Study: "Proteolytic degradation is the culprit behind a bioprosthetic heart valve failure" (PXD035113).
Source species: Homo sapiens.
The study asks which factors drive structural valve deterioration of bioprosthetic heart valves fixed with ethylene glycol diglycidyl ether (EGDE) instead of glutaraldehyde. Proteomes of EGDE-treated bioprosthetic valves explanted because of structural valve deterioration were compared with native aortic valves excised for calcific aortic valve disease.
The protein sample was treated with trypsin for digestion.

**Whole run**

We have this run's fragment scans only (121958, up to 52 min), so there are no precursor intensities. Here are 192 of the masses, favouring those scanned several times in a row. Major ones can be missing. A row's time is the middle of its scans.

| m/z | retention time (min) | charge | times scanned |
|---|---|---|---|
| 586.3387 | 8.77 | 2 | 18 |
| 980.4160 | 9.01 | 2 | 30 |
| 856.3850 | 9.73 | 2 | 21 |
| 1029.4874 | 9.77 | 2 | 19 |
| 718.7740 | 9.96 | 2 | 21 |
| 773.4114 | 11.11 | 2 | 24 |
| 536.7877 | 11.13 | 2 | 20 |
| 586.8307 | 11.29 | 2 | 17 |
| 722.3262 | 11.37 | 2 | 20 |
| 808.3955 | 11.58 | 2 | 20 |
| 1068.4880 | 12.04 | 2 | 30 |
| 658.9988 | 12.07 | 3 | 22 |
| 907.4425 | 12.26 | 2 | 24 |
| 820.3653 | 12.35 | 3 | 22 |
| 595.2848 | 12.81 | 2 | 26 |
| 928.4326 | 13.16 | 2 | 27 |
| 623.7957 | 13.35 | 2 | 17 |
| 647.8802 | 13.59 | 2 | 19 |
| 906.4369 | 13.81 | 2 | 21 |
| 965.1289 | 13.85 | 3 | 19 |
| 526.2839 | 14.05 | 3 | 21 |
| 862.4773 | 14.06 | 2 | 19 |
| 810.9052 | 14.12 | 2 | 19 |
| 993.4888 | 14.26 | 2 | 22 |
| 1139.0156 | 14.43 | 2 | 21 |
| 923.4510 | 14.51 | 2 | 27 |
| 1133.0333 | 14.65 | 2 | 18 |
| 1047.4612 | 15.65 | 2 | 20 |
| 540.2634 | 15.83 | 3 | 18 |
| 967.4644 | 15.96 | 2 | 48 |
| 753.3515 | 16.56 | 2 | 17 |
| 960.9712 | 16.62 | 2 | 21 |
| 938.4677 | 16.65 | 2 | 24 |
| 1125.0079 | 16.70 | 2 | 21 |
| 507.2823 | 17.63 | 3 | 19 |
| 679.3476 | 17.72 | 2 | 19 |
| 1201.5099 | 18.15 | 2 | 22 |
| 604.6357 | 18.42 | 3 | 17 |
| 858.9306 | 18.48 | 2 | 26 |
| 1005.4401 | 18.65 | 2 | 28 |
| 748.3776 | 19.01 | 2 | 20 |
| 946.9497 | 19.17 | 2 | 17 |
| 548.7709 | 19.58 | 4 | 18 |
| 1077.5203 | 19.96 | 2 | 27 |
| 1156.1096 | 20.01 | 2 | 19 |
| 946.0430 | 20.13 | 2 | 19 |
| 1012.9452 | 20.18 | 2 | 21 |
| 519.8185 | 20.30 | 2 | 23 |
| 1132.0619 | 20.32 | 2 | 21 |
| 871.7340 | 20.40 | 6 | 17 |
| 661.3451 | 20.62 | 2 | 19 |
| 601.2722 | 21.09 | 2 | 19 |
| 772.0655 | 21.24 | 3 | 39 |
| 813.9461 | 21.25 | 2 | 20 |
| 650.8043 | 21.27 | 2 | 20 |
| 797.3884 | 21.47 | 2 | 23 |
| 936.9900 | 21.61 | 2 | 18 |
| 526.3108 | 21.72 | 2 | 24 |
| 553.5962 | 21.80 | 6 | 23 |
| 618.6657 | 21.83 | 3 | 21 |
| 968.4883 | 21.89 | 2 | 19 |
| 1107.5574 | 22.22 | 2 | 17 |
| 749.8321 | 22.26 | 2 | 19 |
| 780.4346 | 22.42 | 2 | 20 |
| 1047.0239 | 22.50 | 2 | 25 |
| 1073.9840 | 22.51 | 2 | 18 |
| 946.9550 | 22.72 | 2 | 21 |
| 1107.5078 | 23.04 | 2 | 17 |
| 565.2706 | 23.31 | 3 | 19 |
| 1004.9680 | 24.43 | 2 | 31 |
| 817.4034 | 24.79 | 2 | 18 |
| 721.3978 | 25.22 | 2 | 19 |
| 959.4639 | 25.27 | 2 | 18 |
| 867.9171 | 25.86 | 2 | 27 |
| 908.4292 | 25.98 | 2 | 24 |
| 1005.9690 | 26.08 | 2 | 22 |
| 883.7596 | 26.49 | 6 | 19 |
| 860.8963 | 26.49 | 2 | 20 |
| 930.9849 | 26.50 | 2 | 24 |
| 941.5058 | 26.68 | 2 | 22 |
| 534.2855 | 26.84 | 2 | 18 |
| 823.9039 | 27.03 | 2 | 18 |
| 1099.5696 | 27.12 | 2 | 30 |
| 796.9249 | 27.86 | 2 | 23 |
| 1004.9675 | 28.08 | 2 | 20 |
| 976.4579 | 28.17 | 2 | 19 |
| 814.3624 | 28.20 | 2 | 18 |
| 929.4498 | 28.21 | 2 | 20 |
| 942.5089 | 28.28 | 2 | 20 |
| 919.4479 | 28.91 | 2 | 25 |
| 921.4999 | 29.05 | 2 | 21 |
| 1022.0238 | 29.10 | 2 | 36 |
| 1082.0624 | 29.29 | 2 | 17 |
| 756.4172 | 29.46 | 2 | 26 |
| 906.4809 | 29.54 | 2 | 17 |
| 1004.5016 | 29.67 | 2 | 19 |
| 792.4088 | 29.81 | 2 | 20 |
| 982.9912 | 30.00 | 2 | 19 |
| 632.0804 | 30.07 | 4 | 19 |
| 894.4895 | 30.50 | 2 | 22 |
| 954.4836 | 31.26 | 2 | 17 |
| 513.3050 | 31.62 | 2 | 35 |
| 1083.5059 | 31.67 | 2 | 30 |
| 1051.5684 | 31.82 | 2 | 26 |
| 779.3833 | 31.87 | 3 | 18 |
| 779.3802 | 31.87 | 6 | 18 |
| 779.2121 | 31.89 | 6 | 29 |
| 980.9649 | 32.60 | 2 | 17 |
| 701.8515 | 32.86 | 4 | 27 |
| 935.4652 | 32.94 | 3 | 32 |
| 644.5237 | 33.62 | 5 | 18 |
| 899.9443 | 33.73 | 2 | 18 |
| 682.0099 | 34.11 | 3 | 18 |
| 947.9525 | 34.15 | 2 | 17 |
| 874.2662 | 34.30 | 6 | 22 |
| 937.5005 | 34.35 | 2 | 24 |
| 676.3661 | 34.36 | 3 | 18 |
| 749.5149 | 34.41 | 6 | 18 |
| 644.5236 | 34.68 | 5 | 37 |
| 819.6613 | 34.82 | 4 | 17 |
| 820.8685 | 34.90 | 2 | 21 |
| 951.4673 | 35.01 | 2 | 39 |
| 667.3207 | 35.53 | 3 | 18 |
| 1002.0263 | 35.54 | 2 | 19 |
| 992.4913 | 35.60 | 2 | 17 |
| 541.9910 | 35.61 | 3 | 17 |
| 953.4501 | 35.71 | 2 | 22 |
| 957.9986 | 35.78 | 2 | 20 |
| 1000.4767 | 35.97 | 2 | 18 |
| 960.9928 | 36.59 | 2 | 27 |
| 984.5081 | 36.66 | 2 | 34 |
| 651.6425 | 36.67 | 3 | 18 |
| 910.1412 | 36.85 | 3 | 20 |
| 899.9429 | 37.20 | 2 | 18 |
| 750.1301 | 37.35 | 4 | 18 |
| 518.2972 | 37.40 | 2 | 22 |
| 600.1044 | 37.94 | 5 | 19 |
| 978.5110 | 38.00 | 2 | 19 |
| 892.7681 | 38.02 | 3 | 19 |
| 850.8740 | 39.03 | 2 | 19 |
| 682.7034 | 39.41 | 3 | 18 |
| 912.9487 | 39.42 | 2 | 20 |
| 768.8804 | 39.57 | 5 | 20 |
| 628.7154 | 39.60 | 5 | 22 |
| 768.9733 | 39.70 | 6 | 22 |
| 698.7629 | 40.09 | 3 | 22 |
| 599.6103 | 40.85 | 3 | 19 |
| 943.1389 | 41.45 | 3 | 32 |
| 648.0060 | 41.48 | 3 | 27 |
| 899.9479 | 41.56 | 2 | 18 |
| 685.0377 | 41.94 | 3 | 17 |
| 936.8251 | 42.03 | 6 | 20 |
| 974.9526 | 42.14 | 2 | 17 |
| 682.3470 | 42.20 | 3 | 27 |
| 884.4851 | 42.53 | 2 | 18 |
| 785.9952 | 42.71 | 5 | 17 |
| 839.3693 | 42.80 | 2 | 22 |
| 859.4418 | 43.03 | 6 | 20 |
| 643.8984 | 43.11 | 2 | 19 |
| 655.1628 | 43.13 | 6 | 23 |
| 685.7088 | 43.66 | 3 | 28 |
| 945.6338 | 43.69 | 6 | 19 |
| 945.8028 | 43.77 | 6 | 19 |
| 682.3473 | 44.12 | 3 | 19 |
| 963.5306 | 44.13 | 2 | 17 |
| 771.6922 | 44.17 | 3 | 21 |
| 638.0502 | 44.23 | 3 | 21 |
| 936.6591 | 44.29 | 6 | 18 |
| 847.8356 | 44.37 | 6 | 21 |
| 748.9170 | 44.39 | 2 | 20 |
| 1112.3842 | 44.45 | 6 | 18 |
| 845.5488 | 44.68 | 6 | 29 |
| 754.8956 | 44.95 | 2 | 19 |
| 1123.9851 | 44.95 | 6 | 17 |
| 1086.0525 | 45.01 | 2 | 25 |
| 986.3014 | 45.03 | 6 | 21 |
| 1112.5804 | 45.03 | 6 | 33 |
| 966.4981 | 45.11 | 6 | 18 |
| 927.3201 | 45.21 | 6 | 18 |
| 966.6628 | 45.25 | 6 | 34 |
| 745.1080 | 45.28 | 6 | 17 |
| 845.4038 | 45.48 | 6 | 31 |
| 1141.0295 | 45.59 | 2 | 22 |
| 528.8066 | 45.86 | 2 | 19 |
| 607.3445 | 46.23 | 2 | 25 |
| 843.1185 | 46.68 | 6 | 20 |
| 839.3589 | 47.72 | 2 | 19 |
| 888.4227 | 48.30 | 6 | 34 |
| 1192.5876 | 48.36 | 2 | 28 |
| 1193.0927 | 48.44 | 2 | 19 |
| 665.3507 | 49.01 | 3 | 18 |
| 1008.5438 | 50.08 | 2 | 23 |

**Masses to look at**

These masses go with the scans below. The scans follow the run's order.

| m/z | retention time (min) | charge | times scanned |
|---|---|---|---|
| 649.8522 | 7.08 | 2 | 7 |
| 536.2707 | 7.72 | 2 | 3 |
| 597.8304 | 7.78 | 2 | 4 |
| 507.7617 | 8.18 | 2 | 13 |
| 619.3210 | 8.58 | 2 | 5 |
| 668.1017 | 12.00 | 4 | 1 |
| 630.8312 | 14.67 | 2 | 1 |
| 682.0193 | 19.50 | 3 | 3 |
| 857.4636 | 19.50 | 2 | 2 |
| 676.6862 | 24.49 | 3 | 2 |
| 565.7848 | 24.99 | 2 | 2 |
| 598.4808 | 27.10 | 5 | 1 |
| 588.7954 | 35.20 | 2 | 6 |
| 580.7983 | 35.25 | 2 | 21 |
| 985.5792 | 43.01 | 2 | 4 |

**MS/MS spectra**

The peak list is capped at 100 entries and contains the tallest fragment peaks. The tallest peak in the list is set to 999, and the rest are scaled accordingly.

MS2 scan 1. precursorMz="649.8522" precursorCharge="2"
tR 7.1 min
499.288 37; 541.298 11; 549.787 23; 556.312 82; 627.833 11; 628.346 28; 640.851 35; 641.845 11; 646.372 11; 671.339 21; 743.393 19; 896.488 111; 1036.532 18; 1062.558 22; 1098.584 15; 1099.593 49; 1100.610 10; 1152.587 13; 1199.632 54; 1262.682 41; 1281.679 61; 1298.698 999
Explained peaks:
499.29,y5
556.31,y6
671.34,y7
896.49,y9
1098.58,y11
1199.63,y12
743.39,b7
1152.59,b12
640.85,precursor-H2O²⁺
1298.70,precursor
Peptide: VTTTPKN[Deamidated]GPGPTK - confident, 99%

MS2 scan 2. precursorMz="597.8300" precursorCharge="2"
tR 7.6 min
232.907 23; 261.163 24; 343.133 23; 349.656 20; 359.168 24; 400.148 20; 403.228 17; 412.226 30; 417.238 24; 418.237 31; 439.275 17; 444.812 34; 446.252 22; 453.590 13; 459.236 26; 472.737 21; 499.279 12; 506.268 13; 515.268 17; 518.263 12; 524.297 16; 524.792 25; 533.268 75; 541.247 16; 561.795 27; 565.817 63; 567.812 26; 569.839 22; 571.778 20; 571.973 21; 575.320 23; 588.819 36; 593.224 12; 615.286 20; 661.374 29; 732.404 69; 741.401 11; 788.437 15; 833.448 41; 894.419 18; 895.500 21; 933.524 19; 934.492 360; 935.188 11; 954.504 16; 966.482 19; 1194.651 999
Explained peaks:
418.24,y3
533.27,y4
661.37,y5
732.40,y6
833.45,y7
934.49,y8
524.30,y9²⁺
261.16,b2
459.24,y8-NH3²⁺
588.82,precursor-H2O²⁺
1194.65,precursor
Peptide: FLTTAKDKN[Deamidated]R - fairly confident, 95%

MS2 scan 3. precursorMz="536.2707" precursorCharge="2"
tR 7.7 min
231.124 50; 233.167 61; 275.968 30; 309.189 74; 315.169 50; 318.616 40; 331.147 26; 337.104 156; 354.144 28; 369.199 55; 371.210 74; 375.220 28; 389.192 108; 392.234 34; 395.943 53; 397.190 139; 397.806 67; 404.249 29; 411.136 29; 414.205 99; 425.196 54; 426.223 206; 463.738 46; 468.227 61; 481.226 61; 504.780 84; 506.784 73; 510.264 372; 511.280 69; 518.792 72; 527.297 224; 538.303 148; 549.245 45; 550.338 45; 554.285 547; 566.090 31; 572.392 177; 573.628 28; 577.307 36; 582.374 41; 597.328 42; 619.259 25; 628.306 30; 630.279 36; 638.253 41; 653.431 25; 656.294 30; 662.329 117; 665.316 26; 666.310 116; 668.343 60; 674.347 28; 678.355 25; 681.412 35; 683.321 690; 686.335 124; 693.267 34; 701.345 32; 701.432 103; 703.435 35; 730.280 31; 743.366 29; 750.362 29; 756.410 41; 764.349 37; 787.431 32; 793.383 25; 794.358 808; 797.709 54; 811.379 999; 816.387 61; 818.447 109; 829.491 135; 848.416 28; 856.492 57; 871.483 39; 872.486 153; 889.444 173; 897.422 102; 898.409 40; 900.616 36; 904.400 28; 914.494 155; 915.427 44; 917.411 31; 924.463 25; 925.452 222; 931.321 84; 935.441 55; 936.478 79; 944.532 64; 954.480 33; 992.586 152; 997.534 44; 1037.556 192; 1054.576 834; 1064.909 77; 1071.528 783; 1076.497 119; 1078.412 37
Explained peaks:
369.20,y2
426.22,y3
683.32,y5
811.38,y6
924.46,y7
897.42,b7
665.32,y5-H2O
794.36,y6-NH3
397.19,y6-H2O²⁺
371.21,b3-H2O
628.31,b5-H2O
233.17,a2
1071.53,precursor
Peptide: FLQEQGH[Carbamidomethyl]R - fairly confident, 90%

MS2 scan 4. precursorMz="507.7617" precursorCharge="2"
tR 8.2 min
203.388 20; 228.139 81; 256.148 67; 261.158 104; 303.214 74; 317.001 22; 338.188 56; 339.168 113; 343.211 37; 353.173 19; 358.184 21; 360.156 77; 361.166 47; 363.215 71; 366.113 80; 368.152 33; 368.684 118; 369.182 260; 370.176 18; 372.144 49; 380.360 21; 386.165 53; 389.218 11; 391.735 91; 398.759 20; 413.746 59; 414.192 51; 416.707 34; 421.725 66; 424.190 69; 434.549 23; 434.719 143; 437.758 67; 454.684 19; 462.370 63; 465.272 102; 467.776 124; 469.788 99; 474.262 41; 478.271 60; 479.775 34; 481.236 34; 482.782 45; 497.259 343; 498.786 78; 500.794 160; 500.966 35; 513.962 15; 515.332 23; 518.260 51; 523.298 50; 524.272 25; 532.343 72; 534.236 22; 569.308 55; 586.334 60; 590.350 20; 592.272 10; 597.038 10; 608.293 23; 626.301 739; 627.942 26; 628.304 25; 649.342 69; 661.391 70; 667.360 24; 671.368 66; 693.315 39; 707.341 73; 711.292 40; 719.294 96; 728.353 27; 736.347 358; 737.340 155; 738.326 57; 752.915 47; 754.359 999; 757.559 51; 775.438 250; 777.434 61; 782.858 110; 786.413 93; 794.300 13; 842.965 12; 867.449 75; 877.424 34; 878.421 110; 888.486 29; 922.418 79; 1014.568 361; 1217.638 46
Compared with scan 3, this peptide measures about 57.02 Da lighter. Moved by the same mass: scan 3's y5 to 626.30, y6 to 754.36, y7 to 867.45.
Explained peaks:
497.26,y4
626.30,y5
754.36,y6
867.45,y7
261.16,b2
389.22,b3
518.26,b4
608.29,y5-H2O
736.35,y6-H2O
737.34,y6-NH3
628.30,b5-H2O
386.17,int. QEQ
Peptide: FLQEQGHR - confident, 98%

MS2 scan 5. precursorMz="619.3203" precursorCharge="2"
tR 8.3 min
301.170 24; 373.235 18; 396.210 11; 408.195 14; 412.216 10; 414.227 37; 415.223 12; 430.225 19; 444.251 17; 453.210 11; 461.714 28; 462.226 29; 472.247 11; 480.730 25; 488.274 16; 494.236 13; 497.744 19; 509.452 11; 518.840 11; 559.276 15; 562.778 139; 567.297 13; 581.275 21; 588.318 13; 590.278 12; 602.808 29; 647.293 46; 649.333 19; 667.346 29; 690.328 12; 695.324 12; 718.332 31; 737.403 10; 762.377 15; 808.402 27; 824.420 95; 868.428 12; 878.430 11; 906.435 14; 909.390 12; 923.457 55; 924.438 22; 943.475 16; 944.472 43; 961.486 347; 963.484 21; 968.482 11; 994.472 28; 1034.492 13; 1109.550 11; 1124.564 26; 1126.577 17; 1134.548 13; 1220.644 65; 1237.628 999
Explained peaks:
430.23,y4
737.40,y6
824.42,y7
961.49,y8
1124.56,y9
562.78,y9²⁺
695.32,b5
808.40,b6
462.23,b7²⁺
994.47,b8
497.74,b8²⁺
412.22,y4-H2O
943.48,y8-H2O
944.47,y8-NH3
472.25,y8-H2O²⁺
396.21,b3-H2O
453.21,b7-H2O²⁺
1237.63,precursor
494.24,int. H[Carbamidomethyl]IDA
Peptide: IYHSH[Carbamidomethyl]IDAPK - fairly confident, 90%

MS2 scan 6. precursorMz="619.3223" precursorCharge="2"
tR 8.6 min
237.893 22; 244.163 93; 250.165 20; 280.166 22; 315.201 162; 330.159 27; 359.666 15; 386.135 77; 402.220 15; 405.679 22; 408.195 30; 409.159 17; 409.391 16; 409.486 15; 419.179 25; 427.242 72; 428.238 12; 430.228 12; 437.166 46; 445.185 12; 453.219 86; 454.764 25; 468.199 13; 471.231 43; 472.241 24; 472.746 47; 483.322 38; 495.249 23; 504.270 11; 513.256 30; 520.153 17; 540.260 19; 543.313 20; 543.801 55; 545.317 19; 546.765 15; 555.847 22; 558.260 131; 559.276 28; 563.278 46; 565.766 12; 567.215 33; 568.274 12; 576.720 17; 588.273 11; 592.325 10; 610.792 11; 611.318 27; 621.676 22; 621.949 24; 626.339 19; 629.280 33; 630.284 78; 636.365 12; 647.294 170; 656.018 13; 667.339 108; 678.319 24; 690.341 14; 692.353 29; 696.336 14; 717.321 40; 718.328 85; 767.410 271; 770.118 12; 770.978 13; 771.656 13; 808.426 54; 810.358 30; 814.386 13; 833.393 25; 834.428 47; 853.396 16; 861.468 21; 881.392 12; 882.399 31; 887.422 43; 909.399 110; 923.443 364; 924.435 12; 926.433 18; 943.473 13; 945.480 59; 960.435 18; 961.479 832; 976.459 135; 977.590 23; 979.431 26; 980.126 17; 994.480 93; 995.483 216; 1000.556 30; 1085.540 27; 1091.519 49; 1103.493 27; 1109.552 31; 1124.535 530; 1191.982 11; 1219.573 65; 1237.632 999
Same precursor as scan 5 and at about the same time. A modification may sit on another residue here, which would move the fragments between the two sites. Recurring here: that scan's b8, y4 and y8.
Explained peaks:
244.16,y2
315.20,y3
430.23,y4
543.31,y5
767.41,y7
961.48,y8
1124.54,y9
471.23,b3
558.26,b4
808.43,b6
923.44,b7
994.48,b8
1091.52,b9
943.47,y8-H2O
472.24,y8-H2O²⁺
453.22,b3-H2O
540.26,b4-H2O
976.46,b8-H2O
610.79,precursor-NH3²⁺
1237.63,precursor
419.18,int. H[Carbamidomethyl]SH
Peptide: IYH[Carbamidomethyl]SHIDAPK - fairly confident, 90%

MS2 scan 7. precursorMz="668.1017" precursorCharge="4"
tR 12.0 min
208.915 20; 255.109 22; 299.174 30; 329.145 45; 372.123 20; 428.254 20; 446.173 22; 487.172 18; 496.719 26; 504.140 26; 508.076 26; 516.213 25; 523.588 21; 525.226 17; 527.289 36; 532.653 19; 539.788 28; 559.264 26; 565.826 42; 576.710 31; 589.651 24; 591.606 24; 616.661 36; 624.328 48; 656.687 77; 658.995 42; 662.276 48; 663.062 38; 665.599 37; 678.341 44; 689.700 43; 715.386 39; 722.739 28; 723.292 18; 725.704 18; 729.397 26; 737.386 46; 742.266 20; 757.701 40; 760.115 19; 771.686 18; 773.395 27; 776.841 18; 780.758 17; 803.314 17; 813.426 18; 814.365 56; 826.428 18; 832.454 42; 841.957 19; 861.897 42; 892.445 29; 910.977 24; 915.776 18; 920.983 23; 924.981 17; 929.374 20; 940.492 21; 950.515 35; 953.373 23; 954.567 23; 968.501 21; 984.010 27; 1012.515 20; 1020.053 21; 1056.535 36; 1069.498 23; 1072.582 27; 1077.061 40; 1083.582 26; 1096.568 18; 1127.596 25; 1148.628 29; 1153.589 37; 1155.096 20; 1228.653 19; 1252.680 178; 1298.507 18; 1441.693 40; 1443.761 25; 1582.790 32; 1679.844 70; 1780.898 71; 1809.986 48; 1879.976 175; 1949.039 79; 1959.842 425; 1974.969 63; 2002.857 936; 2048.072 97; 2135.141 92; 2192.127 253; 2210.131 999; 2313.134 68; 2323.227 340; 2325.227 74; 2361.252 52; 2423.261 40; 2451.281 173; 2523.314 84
Explained peaks: none
Peptide: unknown

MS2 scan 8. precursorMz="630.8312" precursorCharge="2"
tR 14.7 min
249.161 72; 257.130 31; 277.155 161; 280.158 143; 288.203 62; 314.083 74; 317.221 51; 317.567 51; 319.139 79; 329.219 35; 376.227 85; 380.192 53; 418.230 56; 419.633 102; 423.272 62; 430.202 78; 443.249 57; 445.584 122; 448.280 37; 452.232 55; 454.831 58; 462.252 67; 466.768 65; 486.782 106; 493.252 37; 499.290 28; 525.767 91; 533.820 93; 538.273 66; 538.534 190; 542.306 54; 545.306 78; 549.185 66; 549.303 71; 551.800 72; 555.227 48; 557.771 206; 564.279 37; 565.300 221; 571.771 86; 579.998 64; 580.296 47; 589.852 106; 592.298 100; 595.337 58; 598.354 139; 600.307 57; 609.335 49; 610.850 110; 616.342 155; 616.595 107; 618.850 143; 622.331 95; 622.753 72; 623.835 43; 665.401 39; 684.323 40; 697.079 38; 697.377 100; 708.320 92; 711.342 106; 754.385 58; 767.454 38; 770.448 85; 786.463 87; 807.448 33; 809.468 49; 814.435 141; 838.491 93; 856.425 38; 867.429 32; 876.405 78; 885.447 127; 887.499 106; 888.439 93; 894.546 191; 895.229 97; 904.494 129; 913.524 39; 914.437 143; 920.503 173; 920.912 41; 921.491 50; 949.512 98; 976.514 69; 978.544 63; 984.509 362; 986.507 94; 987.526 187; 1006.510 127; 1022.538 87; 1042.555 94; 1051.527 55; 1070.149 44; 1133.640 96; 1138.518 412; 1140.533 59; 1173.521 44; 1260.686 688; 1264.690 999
Explained peaks:
697.38,y5
754.39,y6
885.45,y7
984.51,y8
549.30,y9²⁺
277.16,b2
376.23,b3
564.28,b5
814.44,b7
557.77,b9²⁺
430.20,y3-NH3
542.31,y4-H2O
249.16,a2
Peptide: YIVMGHIYHK - fairly confident, 90%

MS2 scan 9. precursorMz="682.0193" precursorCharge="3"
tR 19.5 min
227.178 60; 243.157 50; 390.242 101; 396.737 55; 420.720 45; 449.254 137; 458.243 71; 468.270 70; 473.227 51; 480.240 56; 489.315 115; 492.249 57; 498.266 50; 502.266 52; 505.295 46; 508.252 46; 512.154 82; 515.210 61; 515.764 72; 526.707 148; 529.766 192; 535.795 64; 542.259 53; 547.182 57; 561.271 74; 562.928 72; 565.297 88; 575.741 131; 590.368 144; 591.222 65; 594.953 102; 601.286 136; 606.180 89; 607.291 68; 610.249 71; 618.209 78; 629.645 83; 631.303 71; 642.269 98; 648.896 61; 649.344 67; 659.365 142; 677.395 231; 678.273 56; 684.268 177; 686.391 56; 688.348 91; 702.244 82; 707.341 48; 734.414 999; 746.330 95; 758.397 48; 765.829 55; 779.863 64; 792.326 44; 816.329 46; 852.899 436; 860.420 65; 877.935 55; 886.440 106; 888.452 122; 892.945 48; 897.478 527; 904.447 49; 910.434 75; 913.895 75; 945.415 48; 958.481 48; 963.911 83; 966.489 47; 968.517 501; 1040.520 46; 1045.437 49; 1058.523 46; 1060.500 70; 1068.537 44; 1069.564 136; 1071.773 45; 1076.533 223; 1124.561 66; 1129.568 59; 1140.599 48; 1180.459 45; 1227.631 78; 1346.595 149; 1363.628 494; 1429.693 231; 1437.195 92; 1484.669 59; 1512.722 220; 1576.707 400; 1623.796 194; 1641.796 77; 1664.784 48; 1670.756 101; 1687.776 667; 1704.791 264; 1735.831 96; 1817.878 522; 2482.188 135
Explained peaks:
390.24,y3
489.32,y4
590.37,y5
677.40,y6
734.41,y7
897.48,y8
968.52,y9
1069.56,y10
1140.60,y11
1227.63,y12
1429.69,y14
1576.71,y15
1704.79,y16
852.90,y16²⁺
1817.88,y17
227.18,b2
904.45,b8
1076.53,b10
1512.72,y15-CH4SO
779.86,y15-H2O²⁺
1687.78,y16-NH3
886.44,b8-H2O
1058.52,b10-H2O
1129.57,b11-H2O
502.27,int. LLQM[Oxidation]
Peptide: LLLQM[Oxidation]DSSATAYGSTVSKR - confident, 99%

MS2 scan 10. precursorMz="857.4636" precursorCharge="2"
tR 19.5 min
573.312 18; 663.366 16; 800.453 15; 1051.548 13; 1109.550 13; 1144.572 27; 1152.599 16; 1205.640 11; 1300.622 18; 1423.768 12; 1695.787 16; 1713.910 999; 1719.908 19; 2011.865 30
Explained peaks:
663.37,y7
1051.55,b9
1152.60,b10
1423.77,b13
1205.64,b11-H2O
1713.91,precursor
Peptide: [Carbamidomethyl]-LQDRGPDVLTATVSGK - doubtful, 25%; or LQD[Carbamidomethyl]RGPDVLTATVSGK - doubtful, 5%; or LQDRGPD[Carbamidomethyl]VLTATVSGK - doubtful, 5%

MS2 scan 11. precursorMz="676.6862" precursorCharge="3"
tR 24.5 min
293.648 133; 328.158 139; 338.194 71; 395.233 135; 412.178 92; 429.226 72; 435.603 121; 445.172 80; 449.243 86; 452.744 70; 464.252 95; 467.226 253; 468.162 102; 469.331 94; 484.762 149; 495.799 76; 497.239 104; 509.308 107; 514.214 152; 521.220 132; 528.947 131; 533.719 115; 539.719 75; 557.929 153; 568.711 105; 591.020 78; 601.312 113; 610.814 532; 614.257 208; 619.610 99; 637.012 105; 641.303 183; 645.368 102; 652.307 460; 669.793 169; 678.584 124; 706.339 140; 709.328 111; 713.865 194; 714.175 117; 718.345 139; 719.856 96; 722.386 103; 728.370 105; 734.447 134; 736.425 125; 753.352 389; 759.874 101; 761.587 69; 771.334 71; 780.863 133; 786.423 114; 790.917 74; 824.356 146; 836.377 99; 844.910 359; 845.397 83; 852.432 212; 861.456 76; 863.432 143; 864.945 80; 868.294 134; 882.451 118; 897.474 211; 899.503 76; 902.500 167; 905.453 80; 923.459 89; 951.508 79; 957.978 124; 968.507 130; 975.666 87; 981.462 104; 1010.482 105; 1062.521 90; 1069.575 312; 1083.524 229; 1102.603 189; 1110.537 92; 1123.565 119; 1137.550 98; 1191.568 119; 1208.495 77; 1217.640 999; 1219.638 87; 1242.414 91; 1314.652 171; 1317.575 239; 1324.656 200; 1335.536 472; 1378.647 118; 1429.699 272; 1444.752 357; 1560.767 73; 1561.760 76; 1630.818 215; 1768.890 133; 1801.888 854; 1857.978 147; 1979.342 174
Against scan 9, this peptide measures about 16.00 Da lighter. Recurring here: that scan's y8, y9, y10 and y14. Moved by the same mass, divided by the ion's charge: that scan's y16²⁺ to 844.91, y17 to 1801.89.
Explained peaks:
897.47,y8
449.24,y8²⁺
968.51,y9
484.76,y9²⁺
1069.58,y10
1314.65,y13
1429.70,y14
780.86,y15²⁺
844.91,y16²⁺
1801.89,y17
957.98,y18²⁺
951.51,y9-NH3
1123.57,y11-NH3
706.34,y14-H2O²⁺
836.38,y16-NH3²⁺
Peptide: LLLQMDSSATAYGSTVSKR - confident, 99%

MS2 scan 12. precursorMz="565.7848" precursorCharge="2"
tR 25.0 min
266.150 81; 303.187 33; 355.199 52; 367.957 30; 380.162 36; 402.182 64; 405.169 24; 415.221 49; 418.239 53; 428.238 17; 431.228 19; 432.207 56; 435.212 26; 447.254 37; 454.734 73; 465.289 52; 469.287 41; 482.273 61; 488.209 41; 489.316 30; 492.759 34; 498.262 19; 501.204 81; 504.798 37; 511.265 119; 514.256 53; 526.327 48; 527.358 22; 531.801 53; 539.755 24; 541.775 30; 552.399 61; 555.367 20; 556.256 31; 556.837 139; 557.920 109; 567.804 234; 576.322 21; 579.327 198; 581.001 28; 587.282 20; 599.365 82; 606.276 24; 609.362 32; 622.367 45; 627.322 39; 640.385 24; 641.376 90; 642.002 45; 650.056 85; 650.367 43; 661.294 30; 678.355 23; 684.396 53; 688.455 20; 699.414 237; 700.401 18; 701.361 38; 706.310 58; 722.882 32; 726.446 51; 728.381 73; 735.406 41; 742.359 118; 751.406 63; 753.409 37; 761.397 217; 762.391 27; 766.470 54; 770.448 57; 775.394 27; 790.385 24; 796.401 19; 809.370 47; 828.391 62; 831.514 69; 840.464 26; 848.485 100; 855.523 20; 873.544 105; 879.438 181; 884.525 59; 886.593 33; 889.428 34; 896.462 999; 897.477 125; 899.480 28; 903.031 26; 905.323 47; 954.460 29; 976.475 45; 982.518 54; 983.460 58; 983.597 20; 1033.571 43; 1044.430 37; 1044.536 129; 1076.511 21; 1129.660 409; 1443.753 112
Explained peaks:
579.33,y4
650.37,y5
896.46,y7
828.39,b7
879.44,y7-NH3
380.16,b3-H2O
431.23,int. T[Dehydrated]AYL
Peptide: SFYT[Dehydrated]AYLQR - tentative, 55%

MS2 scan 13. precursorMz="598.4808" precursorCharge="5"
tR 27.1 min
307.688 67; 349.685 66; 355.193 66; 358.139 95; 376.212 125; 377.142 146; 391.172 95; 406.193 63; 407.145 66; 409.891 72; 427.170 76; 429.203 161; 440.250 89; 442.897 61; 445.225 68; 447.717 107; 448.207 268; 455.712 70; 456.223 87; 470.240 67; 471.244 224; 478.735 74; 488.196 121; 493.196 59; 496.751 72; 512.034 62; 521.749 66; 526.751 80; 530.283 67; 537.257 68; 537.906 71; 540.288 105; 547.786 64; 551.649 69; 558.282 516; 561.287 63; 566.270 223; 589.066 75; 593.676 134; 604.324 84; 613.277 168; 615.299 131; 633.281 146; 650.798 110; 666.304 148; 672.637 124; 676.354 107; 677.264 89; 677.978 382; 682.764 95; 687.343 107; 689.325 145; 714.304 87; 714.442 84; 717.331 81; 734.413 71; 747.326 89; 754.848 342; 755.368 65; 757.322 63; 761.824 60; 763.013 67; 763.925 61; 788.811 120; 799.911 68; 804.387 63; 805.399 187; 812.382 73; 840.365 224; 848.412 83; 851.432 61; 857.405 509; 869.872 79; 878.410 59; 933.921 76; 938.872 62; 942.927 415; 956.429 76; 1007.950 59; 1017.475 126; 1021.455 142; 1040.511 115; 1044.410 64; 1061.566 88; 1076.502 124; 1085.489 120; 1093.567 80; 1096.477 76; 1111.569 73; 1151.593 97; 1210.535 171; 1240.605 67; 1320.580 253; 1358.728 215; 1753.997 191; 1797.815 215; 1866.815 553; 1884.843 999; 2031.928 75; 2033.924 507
Explained peaks:
376.21,y3
676.35,y5
1040.51,y8
1111.57,y9
1240.61,y10
689.33,y11²⁺
754.85,y12²⁺
804.39,y13²⁺
1797.82,y15
1884.84,y16
942.93,y16²⁺
2031.93,y17
677.98,y17³⁺
558.28,b4
455.71,y7-NH3²⁺
1093.57,y9-H2O
1866.82,y16-H2O
933.92,y16-H2O²⁺
1007.95,y17-NH3²⁺
840.37,b7-H2O
530.28,a4
471.24,int. RWQ
Peptide: SRWQEGNVFSCSVMHEALHNHYTQK - confident, 99%

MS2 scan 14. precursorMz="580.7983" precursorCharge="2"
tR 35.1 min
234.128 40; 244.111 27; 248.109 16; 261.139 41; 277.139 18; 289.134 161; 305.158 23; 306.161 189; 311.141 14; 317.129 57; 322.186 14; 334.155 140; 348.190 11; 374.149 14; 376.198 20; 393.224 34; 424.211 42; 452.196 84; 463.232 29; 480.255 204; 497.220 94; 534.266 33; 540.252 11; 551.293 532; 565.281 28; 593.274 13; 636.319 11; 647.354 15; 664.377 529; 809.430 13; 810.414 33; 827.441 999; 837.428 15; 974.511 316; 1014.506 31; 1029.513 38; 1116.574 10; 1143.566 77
Explained peaks:
322.19,y2
393.22,y3
480.26,y4
551.29,y5
664.38,y6
827.44,y7
974.51,y8
334.16,b2
497.22,b3
305.16,y2-NH3
376.20,y3-NH3
463.23,y4-NH3
534.27,y5-NH3
647.35,y6-NH3
809.43,y7-H2O
810.41,y7-NH3
306.16,a2
311.14,int. FY
348.19,int. YIA
Peptide: WFYIASAFR - confident, 99%

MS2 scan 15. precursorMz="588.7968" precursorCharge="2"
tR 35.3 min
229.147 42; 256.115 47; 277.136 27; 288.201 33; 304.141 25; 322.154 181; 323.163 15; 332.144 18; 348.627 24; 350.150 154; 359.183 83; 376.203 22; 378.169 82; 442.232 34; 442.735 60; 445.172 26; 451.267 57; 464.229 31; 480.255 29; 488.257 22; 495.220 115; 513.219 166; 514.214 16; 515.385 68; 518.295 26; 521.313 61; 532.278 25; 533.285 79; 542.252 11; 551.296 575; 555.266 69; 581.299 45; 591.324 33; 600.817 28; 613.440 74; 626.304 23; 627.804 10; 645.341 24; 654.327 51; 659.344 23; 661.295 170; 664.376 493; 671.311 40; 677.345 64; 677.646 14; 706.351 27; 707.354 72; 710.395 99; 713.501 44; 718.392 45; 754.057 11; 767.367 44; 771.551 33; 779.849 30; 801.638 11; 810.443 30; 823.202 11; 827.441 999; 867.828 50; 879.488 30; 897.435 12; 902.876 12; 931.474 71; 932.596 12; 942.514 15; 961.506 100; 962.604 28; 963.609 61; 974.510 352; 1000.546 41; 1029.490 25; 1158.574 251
Compared with scan 14, the neutral mass is about 16.00 Da heavier. Shared peaks include that scan's y4, y5, y6, y7 and y8. Shifted by that mass: that scan's b2 to 350.15, b3 to 513.22.
Explained peaks:
480.26,y4
551.30,y5
664.38,y6
827.44,y7
974.51,y8
350.15,b2
513.22,b3
626.30,b4
376.20,y3-NH3
533.29,y5-H2O
332.14,b2-H2O
322.15,a2
Peptide: W[Oxidation]FYIASAFR - fairly confident, 90%

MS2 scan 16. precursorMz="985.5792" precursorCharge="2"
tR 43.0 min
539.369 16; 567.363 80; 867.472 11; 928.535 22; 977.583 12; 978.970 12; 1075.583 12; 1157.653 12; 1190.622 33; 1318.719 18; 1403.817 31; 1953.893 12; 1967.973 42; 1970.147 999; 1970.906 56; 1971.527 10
Explained peaks:
567.36,y5
928.54,y8
1075.58,y9
1190.62,y10
1318.72,y11
1157.65,b10
1403.82,b12
1970.15,precursor
Peptide: LALLQLKDFDFVPPVVR - fairly confident, 90%

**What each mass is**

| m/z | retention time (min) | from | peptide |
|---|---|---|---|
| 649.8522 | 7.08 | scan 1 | VTTTPKN[Deamidated]GPGPTK |
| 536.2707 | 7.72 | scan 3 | FLQEQGH[Carbamidomethyl]R |
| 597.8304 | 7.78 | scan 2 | FLTTAKDKN[Deamidated]R |
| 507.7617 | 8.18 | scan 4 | FLQEQGHR |
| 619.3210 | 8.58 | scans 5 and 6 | IYH[Carbamidomethyl]SHIDAPK |
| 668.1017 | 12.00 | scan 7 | unknown |
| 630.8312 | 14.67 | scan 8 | YIVMGHIYHK |
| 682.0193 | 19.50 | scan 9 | LLLQM[Oxidation]DSSATAYGSTVSKR |
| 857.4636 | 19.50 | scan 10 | [Carbamidomethyl]-LQDRGPDVLTATVSGK (only a guess) |
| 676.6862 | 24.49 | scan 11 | LLLQMDSSATAYGSTVSKR |
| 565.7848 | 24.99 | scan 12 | SFYT[Dehydrated]AYLQR (uncertain) |
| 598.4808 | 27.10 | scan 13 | SRWQEGNVFSCSVMHEALHNHYTQK |
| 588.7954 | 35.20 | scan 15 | W[Oxidation]FYIASAFR |
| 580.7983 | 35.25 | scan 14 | WFYIASAFR |
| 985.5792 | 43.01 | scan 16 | LALLQLKDFDFVPPVVR |